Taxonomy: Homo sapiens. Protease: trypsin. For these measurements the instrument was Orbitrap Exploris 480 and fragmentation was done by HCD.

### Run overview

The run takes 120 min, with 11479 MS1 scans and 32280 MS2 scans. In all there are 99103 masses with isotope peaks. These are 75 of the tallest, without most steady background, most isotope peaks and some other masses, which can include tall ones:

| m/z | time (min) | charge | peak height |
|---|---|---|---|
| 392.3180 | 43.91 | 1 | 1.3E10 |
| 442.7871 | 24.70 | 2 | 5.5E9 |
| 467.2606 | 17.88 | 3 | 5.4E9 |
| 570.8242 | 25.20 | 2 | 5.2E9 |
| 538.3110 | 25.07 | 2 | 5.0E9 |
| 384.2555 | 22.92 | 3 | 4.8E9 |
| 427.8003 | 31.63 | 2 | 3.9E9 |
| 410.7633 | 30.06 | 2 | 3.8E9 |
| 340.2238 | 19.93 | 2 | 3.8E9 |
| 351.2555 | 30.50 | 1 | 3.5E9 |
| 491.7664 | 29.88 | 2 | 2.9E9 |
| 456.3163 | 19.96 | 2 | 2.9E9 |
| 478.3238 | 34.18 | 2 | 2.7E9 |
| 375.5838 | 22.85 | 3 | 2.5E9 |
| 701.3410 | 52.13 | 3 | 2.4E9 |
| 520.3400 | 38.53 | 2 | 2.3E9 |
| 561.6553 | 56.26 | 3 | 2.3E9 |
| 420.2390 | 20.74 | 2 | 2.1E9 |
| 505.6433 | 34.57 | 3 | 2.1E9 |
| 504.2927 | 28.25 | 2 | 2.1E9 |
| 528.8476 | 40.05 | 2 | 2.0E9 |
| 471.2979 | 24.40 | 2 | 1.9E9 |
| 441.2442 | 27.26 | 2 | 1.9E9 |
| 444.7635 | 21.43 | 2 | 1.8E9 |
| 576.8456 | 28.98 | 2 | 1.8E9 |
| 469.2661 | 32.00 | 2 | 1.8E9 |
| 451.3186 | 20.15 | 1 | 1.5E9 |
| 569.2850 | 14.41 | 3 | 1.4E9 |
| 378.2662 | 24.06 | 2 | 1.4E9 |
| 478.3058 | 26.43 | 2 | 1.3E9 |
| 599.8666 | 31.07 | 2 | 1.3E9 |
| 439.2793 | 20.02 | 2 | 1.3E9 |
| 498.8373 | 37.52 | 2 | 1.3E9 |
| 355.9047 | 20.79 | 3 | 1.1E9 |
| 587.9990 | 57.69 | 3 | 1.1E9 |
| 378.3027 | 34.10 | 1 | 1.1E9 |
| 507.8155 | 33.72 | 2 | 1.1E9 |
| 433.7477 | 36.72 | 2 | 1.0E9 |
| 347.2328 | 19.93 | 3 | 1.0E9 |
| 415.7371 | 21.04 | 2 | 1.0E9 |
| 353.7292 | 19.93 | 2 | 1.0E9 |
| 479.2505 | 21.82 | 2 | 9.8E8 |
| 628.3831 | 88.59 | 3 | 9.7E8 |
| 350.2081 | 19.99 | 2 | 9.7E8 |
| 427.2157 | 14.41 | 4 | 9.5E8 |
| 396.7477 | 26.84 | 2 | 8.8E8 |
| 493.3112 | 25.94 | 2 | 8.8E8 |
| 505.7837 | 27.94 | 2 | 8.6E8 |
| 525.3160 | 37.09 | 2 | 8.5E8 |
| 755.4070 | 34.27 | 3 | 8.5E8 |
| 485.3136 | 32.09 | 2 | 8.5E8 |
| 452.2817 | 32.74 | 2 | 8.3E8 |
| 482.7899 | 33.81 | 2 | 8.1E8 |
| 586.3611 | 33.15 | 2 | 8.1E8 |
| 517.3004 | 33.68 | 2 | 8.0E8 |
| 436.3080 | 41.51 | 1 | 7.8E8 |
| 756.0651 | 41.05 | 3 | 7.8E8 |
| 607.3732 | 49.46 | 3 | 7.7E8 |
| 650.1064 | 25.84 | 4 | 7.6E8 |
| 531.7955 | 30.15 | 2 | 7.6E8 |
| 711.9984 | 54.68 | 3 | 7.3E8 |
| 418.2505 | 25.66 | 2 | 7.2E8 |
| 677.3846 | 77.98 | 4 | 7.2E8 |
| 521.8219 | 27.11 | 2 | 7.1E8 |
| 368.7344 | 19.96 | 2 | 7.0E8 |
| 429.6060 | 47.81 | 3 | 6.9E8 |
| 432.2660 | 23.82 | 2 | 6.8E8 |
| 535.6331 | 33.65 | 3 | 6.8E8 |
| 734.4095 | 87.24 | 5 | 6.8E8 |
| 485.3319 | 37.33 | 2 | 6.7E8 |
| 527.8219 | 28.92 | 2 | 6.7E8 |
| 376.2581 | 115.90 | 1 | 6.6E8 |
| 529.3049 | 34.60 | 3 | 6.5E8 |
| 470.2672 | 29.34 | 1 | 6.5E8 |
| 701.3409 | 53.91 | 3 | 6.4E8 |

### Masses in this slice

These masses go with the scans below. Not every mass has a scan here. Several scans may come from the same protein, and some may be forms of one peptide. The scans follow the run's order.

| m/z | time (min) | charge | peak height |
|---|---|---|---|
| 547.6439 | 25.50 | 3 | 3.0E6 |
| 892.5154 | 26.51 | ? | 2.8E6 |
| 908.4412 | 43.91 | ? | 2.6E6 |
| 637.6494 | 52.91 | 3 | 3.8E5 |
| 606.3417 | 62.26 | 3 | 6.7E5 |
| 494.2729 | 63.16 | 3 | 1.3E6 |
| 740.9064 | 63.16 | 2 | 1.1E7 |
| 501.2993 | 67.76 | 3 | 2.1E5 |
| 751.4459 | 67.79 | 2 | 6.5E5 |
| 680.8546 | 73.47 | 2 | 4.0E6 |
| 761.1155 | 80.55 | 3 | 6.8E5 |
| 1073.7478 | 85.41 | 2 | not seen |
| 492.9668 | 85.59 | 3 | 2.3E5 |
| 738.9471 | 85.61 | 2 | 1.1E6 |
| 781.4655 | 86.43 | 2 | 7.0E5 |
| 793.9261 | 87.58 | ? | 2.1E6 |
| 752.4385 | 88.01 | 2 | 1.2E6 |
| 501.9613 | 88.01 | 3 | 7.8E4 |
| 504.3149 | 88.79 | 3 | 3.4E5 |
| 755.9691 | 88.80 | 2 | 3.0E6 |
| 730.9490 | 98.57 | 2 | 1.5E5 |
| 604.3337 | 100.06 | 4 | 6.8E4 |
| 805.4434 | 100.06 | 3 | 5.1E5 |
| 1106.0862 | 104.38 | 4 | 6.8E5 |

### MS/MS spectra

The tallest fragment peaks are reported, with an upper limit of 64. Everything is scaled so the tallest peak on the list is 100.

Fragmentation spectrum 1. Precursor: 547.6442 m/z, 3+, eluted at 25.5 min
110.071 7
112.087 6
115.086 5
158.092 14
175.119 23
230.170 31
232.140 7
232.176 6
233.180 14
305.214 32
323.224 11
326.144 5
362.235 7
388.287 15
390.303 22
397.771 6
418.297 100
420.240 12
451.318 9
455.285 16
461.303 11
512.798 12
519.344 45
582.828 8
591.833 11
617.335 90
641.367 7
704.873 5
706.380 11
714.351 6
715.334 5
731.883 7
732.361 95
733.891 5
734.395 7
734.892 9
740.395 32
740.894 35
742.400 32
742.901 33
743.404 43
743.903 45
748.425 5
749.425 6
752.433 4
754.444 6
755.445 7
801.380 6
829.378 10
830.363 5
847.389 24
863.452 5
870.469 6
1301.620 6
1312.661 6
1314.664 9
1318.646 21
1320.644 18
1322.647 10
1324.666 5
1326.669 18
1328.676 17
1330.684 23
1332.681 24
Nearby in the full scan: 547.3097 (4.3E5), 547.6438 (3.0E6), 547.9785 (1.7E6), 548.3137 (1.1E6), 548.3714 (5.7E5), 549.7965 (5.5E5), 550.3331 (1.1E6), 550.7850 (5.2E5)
Peptide: (tmtpro)-GK(tmtpro)N(deam)DGTVQGR (confident, 99%)
Assigned peaks:
175.119 y1
232.140 y2
617.335 y6
732.361 y7
847.389 y8
362.235 b1
397.771 b2++
455.285 b3++
512.798 b4++
591.833 b6++
641.367 b7++
158.092 y1-NH3
714.351 y7-H2O
715.334 y7-NH3
829.378 y8-H2O
830.363 y8-NH3
582.828 b6-H2O++
112.087 Imm-R-NH3
305.214 whole tag

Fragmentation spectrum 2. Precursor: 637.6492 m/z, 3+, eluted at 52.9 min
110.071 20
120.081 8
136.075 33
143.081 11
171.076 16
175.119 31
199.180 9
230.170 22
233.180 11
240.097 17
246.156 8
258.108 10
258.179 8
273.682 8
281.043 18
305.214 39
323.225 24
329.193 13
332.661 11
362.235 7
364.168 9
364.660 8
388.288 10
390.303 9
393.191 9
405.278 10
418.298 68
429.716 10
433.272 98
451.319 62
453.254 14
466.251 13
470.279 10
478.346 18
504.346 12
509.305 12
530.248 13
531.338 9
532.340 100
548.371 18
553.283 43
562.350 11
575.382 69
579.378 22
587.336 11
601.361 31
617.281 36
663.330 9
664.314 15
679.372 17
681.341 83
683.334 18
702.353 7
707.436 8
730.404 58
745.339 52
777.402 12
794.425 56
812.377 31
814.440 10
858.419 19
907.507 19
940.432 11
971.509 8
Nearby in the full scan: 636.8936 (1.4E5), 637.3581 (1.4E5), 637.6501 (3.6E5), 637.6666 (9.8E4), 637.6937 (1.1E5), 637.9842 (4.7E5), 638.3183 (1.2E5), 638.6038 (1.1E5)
Peptide: (tmtpro)-QVC(triox)EQLIQSHM(ox)AR (fairly confident, 90%)
Assigned peaks:
175.119 y1
246.156 y2
393.191 y3
530.248 y4
617.281 y5
745.339 y6
858.419 y7
429.716 y7++
971.509 y8
433.272 b1
532.340 b2
683.334 b3
812.377 b4
940.432 b5
329.193 y3-CH4SO
466.251 y4-CH4SO
553.283 y5-CH4SO
681.341 y6-CH4SO
364.168 y6-H2O++
364.660 y6-NH3++
794.425 y7-CH4SO
907.507 y8-CH4SO
405.278 a1
504.346 a2
110.071 Imm-H
305.214 whole tag

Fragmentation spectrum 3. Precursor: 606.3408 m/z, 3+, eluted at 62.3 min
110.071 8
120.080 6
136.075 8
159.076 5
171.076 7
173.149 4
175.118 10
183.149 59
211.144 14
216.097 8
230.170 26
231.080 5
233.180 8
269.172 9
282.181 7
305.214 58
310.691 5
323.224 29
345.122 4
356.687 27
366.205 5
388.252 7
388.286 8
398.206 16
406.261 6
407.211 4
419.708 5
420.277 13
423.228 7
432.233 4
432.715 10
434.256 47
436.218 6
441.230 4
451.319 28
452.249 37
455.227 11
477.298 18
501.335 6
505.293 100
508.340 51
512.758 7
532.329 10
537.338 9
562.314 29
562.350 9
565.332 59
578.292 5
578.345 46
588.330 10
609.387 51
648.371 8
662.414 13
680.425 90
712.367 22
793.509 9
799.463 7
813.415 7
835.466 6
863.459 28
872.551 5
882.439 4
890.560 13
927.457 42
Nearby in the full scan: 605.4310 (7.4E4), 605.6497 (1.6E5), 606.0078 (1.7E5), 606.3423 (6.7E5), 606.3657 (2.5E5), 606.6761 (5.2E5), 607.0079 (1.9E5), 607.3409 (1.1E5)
Peptide: (tmtpro)-M(ox)IM(ox)TNPIATGK(tmtpro) (confident, 99%)
Assigned peaks:
451.319 y1
508.340 y2
609.387 y3
680.425 y4
793.509 y5
890.560 y6
452.249 b1
565.332 b2
712.367 b3
813.415 b4
927.457 b5
662.414 y4-H2O
388.252 y5-H2O++
872.551 y6-H2O
501.335 b2-CH4SO
648.371 b3-CH4SO
863.459 b5-CH4SO
537.338 a2
282.181 int. PIA
305.214 whole tag

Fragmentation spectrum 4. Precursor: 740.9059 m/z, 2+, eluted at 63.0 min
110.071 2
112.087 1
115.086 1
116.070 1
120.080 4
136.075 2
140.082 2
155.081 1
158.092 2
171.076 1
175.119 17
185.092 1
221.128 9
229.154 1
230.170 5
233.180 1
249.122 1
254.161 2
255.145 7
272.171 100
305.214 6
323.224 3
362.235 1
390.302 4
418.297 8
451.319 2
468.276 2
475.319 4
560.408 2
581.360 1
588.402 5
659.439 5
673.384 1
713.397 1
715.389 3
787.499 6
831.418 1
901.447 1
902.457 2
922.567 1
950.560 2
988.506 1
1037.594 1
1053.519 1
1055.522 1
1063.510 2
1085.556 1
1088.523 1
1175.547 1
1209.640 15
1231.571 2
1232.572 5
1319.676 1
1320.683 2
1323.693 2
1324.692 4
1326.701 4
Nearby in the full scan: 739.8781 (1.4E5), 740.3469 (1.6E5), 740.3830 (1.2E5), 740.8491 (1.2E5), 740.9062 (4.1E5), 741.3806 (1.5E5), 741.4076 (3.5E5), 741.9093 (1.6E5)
Peptide: (tmtpro)-IGLAQYSGDPR (confident, 99%)
Assigned peaks:
175.119 y1
272.171 y2
1063.510 y10
418.297 b1
475.319 b2
588.402 b3
659.439 b4
787.499 b5
950.560 b6
1037.594 b7
1209.640 b9
158.092 y1-NH3
254.161 y2-H2O
255.145 y2-NH3
390.302 a1
560.408 a3
922.567 a6
112.087 Imm-R-NH3
136.075 Imm-Y
305.214 whole tag

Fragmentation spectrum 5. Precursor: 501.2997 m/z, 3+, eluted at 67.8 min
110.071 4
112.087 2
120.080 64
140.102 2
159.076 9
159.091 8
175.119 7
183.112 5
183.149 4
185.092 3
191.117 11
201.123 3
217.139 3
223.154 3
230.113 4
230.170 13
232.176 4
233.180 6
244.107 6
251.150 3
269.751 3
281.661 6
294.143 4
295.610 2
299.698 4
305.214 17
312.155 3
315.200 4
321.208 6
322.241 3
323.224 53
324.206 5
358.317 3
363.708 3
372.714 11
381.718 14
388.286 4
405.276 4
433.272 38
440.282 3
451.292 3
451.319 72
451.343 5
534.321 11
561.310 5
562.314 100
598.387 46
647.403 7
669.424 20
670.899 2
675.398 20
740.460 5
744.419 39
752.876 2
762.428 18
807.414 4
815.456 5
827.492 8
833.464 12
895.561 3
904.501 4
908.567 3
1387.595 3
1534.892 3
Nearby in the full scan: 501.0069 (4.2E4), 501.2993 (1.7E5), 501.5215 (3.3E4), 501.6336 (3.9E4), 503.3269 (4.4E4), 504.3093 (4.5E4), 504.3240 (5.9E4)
Peptide: (tmtpro)-QEISAAFK(tmtpro) (confident, 99%)
Assigned peaks:
451.319 y1
598.387 y2
299.698 y2++
669.424 y3
740.460 y4
827.492 y5
433.272 b1
562.314 b2
675.398 b3
762.428 b4
833.464 b5
904.501 b6
744.419 b4-H2O
815.456 b5-H2O
405.276 a1
534.321 a2
647.403 a3
159.076 int. SA
183.112 int. IS-H2O
201.123 int. IS
230.113 int. SAA
120.080 Imm-F
305.214 whole tag

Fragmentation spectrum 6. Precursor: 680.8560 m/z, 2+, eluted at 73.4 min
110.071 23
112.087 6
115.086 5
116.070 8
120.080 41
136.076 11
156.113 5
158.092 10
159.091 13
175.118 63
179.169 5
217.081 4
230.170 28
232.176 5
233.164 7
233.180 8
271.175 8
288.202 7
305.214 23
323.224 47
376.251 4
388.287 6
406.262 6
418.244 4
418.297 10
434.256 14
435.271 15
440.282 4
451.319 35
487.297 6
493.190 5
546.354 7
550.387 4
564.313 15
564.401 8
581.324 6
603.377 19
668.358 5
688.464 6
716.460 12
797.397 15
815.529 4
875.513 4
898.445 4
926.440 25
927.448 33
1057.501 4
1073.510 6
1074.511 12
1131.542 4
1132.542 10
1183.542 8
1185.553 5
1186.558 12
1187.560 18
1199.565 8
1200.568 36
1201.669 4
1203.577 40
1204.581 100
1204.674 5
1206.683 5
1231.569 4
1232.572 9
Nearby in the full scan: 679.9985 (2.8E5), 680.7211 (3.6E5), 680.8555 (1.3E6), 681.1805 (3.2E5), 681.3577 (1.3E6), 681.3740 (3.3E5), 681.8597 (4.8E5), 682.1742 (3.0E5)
Peptide: (tmtpro)-EFSEQ(deam)FIR (confident, 99%)
Assigned peaks:
175.118 y1
288.202 y2
435.271 y3
564.313 y4
927.448 y7
434.256 b1
581.324 b2
668.358 b3
797.397 b4
926.440 b5
1073.510 b6
158.092 y1-NH3
271.175 y2-NH3
418.244 y3-NH3
406.262 a1
898.445 a5
493.190 int. FSEQ(deam)
112.087 Imm-R-NH3
120.080 Imm-F
305.214 whole tag

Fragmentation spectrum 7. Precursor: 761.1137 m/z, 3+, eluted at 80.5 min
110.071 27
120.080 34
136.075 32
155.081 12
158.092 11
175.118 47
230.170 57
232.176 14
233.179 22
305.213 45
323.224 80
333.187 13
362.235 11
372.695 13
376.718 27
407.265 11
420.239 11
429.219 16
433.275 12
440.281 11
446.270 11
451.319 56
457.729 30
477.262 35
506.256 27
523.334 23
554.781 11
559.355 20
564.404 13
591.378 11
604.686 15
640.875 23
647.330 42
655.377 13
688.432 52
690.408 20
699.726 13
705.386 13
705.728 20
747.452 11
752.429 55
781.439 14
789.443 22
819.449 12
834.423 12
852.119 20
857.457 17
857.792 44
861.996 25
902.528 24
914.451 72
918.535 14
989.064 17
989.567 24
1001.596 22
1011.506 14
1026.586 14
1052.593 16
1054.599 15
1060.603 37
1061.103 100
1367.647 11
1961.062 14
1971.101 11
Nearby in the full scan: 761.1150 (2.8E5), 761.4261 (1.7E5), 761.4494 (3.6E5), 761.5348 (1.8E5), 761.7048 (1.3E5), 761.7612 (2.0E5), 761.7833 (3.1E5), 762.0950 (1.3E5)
Peptide: (tmtpro)-GAGTNE(me)K(tmtpro)VLTEIIASR (fairly confident, 90%)
Assigned peaks:
175.118 y1
333.187 y3
446.270 y4
559.355 y5
789.443 y7
902.528 y8
1001.596 y9
362.235 b1
433.275 b2
705.386 b5
640.875 b7++
690.408 b8++
861.996 b11++
918.535 b12++
158.092 y1-NH3
305.213 whole tag

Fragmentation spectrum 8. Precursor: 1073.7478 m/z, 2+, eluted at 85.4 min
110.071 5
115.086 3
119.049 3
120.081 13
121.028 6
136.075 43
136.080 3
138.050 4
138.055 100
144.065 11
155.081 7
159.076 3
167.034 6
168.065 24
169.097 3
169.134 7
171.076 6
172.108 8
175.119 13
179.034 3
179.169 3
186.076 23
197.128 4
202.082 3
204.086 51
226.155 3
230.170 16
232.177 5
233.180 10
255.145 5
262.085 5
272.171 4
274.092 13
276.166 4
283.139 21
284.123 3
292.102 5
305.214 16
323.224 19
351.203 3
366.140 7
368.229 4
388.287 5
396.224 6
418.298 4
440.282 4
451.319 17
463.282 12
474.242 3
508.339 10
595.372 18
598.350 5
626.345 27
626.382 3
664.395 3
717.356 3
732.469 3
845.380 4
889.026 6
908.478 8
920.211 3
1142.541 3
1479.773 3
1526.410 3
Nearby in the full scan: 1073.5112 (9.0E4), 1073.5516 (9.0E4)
Peptide: not identified

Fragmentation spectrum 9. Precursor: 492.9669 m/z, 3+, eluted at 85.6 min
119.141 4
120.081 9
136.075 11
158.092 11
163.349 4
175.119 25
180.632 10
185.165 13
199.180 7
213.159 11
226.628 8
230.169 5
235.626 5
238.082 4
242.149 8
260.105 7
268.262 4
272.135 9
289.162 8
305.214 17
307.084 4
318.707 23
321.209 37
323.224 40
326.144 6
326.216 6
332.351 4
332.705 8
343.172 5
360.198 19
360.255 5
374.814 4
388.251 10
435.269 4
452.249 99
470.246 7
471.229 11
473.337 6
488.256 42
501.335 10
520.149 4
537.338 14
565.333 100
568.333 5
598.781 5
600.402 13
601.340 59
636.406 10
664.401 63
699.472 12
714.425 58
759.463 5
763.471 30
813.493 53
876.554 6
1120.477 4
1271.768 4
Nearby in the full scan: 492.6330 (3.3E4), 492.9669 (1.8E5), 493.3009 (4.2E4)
Peptide: (tmtpro)-M(ox)LVVLLQANR (confident, 99%)
Assigned peaks:
175.119 y1
289.162 y2
360.198 y3
488.256 y4
601.340 y5
714.425 y6
813.493 y7
452.249 b1
565.333 b2
664.401 b3
763.471 b4
876.554 b5
158.092 y1-NH3
272.135 y2-NH3
343.172 y3-NH3
470.246 y4-H2O
471.229 y4-NH3
501.335 b2-CH4SO
600.402 b3-CH4SO
699.472 b4-CH4SO
537.338 a2
636.406 a3
185.165 int. LV-CO
213.159 int. LV
242.149 int. LQ
305.214 whole tag

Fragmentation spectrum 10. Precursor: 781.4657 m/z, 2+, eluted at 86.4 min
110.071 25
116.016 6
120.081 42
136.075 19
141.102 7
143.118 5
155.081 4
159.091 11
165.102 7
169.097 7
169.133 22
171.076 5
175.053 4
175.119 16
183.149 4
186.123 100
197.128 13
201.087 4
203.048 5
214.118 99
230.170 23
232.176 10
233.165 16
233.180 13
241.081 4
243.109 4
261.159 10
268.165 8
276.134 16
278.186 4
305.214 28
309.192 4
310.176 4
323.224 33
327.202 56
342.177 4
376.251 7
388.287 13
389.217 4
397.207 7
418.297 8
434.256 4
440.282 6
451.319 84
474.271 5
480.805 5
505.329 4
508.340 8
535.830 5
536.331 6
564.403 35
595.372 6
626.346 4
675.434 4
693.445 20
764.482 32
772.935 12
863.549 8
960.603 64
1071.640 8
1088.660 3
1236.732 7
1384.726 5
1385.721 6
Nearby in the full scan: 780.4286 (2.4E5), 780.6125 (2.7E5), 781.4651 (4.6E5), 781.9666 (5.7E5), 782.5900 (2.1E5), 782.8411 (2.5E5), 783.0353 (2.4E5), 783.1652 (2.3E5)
Peptide: NVIFQPVAELK(tmtpro) (confident, 99%)
Assigned peaks:
451.319 y1
564.403 y2
693.445 y3
764.482 y4
863.549 y5
960.603 y6
480.805 y6++
1088.660 y7
214.118 b2
327.202 b3
474.271 b4
675.434 y3-H2O
1071.640 y7-NH3
535.830 y7-H2O++
309.192 b3-H2O
310.176 b3-NH3
186.123 a2
169.133 int. PV-CO
197.128 int. PV
201.087 int. AE
233.165 int. IF-CO
261.159 int. IF
268.165 int. PVA
276.134 int. FQ
389.217 int. IFQ
397.207 int. PVAE
120.081 Imm-F
305.214 whole tag
536.331 y7-H2O++ isotope

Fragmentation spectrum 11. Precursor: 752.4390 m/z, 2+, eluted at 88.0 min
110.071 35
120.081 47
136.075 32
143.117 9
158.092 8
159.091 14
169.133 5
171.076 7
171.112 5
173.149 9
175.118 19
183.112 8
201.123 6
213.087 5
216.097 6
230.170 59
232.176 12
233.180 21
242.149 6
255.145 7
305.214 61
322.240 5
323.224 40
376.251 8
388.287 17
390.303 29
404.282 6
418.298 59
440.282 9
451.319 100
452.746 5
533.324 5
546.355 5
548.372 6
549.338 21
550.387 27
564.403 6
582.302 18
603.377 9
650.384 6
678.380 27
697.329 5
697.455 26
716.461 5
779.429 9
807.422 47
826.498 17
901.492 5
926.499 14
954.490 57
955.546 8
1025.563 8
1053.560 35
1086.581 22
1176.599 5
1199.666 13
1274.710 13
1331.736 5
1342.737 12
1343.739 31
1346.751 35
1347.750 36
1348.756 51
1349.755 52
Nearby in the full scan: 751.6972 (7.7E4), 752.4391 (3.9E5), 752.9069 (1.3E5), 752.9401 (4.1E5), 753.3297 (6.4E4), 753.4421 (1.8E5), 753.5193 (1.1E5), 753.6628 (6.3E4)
Peptide: (tmtpro)-LMEEFVK(tmtpro) (confident, 99%)
Assigned peaks:
451.319 y1
550.387 y2
697.455 y3
826.498 y4
955.546 y5
1086.581 y6
418.298 b1
549.338 b2
678.380 b3
807.422 b4
954.490 b5
1053.560 b6
390.303 a1
650.384 a3
779.429 a4
926.499 a5
1025.563 a6
120.081 Imm-F
305.214 whole tag

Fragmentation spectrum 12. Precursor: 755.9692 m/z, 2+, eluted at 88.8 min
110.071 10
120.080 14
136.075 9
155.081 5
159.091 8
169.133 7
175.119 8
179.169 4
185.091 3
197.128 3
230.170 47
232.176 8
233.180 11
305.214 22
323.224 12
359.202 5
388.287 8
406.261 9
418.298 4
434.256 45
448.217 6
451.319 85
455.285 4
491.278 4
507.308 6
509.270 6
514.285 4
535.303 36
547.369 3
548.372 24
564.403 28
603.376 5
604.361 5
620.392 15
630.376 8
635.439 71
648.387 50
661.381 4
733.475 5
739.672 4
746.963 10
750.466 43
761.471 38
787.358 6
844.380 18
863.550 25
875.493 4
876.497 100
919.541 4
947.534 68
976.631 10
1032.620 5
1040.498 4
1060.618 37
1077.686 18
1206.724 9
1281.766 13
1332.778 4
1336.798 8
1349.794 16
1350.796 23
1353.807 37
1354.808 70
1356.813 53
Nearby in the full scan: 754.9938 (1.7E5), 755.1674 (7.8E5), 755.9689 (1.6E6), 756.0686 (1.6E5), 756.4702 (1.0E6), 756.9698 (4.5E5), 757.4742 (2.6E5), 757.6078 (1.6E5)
Peptide: (tmtpro)-ETLLDAIK(tmtpro) (confident, 99%)
Assigned peaks:
451.319 y1
564.403 y2
635.439 y3
750.466 y4
863.550 y5
976.631 y6
1077.686 y7
434.256 b1
535.303 b2
648.387 b3
761.471 b4
876.497 b5
947.534 b6
1060.618 b7
630.376 b3-H2O
406.261 a1
507.308 a2
620.392 a3
733.475 a4
919.541 a6
1032.620 a7
746.963 parent-H2O++
305.214 whole tag

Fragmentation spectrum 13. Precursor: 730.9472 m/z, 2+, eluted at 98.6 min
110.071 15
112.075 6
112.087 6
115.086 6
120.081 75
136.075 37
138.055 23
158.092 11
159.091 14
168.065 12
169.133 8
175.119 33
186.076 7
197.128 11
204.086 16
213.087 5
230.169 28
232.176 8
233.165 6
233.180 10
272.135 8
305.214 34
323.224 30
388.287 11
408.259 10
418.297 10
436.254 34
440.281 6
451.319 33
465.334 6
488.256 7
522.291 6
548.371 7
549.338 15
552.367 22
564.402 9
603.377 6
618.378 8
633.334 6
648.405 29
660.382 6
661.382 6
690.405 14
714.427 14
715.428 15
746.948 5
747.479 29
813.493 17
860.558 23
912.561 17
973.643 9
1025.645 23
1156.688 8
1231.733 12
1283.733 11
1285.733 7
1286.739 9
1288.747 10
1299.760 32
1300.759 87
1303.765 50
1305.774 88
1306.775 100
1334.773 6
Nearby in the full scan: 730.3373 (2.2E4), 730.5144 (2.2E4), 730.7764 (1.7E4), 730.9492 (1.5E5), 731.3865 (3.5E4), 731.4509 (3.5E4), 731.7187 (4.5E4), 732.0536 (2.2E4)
Compared with scan 9, this peptide measures about 16.00 Da lighter. Shared peaks include scan 9's y1, y4, y6 and y7. Shifted by that mass: scan 9's b1 to 436.254, b2 to 549.338, b3 to 648.405, b4 to 747.479, b5 to 860.558.
Peptide: (tmtpro)-MLVVLLQANR (confident, 99%)
Assigned peaks:
175.119 y1
488.256 y4
714.427 y6
813.493 y7
912.561 y8
1025.645 y9
436.254 b1
549.338 b2
648.405 b3
747.479 b4
860.558 b5
973.643 b6
158.092 y1-NH3
272.135 y2-NH3
408.259 a1
112.087 Imm-R-NH3
305.214 whole tag

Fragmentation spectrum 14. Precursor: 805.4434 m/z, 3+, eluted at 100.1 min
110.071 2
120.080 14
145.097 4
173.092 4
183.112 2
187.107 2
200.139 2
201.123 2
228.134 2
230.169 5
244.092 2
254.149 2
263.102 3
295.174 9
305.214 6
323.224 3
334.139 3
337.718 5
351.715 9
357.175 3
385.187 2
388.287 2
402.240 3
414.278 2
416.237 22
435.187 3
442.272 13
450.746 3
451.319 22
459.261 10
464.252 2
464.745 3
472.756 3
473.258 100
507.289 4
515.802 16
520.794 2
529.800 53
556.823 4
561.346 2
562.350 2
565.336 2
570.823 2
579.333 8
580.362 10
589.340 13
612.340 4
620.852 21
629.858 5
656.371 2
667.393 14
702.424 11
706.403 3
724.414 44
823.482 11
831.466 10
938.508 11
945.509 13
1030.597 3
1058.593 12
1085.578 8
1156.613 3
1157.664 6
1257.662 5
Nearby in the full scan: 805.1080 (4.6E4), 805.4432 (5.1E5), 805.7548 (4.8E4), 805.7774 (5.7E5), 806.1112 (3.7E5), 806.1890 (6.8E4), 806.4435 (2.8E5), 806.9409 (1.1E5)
Peptide: (tmtpro)-HFLENLVTAFDVGSEK(tmtpro) (confident, 99%)
Assigned peaks:
451.319 y1
580.362 y2
667.393 y3
724.414 y4
823.482 y5
938.508 y6
1085.578 y7
1156.613 y8
1257.662 y9
442.272 b1
589.340 b2
295.174 b2++
702.424 b3
351.715 b3++
831.466 b4
416.237 b4++
945.509 b5
473.258 b5++
1058.593 b6
529.800 b6++
1157.664 b7
579.333 b7++
629.858 b8++
562.350 y2-H2O
706.403 y4-H2O
464.252 b5-H2O++
464.745 b5-NH3++
520.794 b6-H2O++
570.823 b7-NH3++
620.852 b8-H2O++
656.371 b9-H2O++
414.278 a1
561.346 a2
1030.597 a6
145.097 int. TA-CO
173.092 int. TA
183.112 int. VT-H2O
200.139 int. NL-CO
201.123 int. VT
228.134 int. NL
244.092 int. EN
263.102 int. FD
334.139 int. AFD
357.175 int. LEN
435.187 int. TAFD
110.071 Imm-H
120.080 Imm-F
305.214 whole tag

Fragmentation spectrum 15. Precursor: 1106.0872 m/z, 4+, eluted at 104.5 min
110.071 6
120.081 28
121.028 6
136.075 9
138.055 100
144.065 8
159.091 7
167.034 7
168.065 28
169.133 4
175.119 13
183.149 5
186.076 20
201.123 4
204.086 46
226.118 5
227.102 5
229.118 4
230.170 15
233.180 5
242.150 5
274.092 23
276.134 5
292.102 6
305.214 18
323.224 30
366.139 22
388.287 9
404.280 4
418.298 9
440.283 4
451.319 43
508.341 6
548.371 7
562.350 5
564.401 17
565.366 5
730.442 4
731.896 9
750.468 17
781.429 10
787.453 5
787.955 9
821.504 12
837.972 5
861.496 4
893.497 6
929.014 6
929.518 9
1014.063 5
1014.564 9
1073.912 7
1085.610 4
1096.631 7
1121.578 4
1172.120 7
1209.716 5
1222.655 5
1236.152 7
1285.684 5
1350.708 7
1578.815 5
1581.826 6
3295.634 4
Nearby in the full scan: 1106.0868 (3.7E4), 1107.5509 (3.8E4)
Peptide: (tmtpro)-M(ox)LVVLLQANRDPDAGIDEAQVEQDAQALFQAGELK(tmtpro) isolated at M+1 (fairly confident, 85%)
Assigned peaks:
451.319 y1
564.401 y2
750.468 y4
821.504 y5
1096.631 y7
1209.716 y8
787.453 b11++
893.497 b13++
929.014 b14++
1014.063 b16++
242.150 int. AGI
120.081 Imm-F
305.214 whole tag
787.955 b11++ isotope
929.518 b14++ isotope
1014.564 b16++ isotope

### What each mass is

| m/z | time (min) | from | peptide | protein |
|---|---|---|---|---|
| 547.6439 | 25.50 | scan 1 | (tmtpro)-GK(tmtpro)N(deam)DGTVQGR | DCTN1 |
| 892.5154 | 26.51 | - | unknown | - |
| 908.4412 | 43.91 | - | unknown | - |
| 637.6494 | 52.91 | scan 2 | (tmtpro)-QVC(triox)EQLIQSHM(ox)AR | COL14A1 |
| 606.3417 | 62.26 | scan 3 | (tmtpro)-M(ox)IM(ox)TNPIATGK(tmtpro) | LMCD1 |
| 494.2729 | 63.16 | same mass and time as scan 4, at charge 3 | (tmtpro)-IGLAQYSGDPR | COL14A1 |
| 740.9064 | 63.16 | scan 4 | (tmtpro)-IGLAQYSGDPR | COL14A1 |
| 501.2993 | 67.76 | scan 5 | (tmtpro)-QEISAAFK(tmtpro) | ANXA5 |
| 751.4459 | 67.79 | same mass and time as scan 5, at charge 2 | (tmtpro)-QEISAAFK(tmtpro) | ANXA5 |
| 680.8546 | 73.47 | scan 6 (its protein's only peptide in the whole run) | (tmtpro)-EFSEQ(deam)FIR | COL21A1 (rests on one peptide) |
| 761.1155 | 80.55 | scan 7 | (tmtpro)-GAGTNE(me)K(tmtpro)VLTEIIASR | ANXA5 |
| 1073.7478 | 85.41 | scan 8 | unknown | - |
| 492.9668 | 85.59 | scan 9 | (tmtpro)-M(ox)LVVLLQANR | ANXA5 |
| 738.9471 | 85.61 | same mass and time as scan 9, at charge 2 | (tmtpro)-M(ox)LVVLLQANR | ANXA5 |
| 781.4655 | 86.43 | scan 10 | NVIFQPVAELK(tmtpro) | PFKP |
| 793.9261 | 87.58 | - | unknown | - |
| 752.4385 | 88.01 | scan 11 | (tmtpro)-LMEEFVK(tmtpro) | LMCD1 |
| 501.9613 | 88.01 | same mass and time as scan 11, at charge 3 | (tmtpro)-LMEEFVK(tmtpro) | LMCD1 |
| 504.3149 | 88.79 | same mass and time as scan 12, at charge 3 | (tmtpro)-ETLLDAIK(tmtpro) | COL14A1 |
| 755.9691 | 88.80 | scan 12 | (tmtpro)-ETLLDAIK(tmtpro) | COL14A1 |
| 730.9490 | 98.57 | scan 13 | (tmtpro)-MLVVLLQANR | ANXA5 |
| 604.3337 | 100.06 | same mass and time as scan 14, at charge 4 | (tmtpro)-HFLENLVTAFDVGSEK(tmtpro) | COL14A1 |
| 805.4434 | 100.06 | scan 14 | (tmtpro)-HFLENLVTAFDVGSEK(tmtpro) | COL14A1 |
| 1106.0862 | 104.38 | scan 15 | (tmtpro)-M(ox)LVVLLQANRDPDAGIDEAQVEQDAQALFQAGELK(tmtpro) isolated at M+1 | ANXA5 |

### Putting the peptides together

- Scans 2, 4, 12 and 14: 4 peptides of Collagen alpha-1(XIV) chain (COL14A1, Q05707). These scans cover residues 179-194, 197-207, 1094-1101 and 1622-1634 of its 1796 residues.
- Scans 3 and 11: 2 peptides of LIM and cysteine-rich domains protein 1 (LMCD1, Q9NZU5). These scans cover residues 99-109 and 181-187 of its 365 residues.
- Scans 5, 7, 9, 13 and 15: 4 peptides of Annexin A5 (ANXA5, P08758). These scans cover residues 51-58, 102-117 and 152-186 of its 320 residues.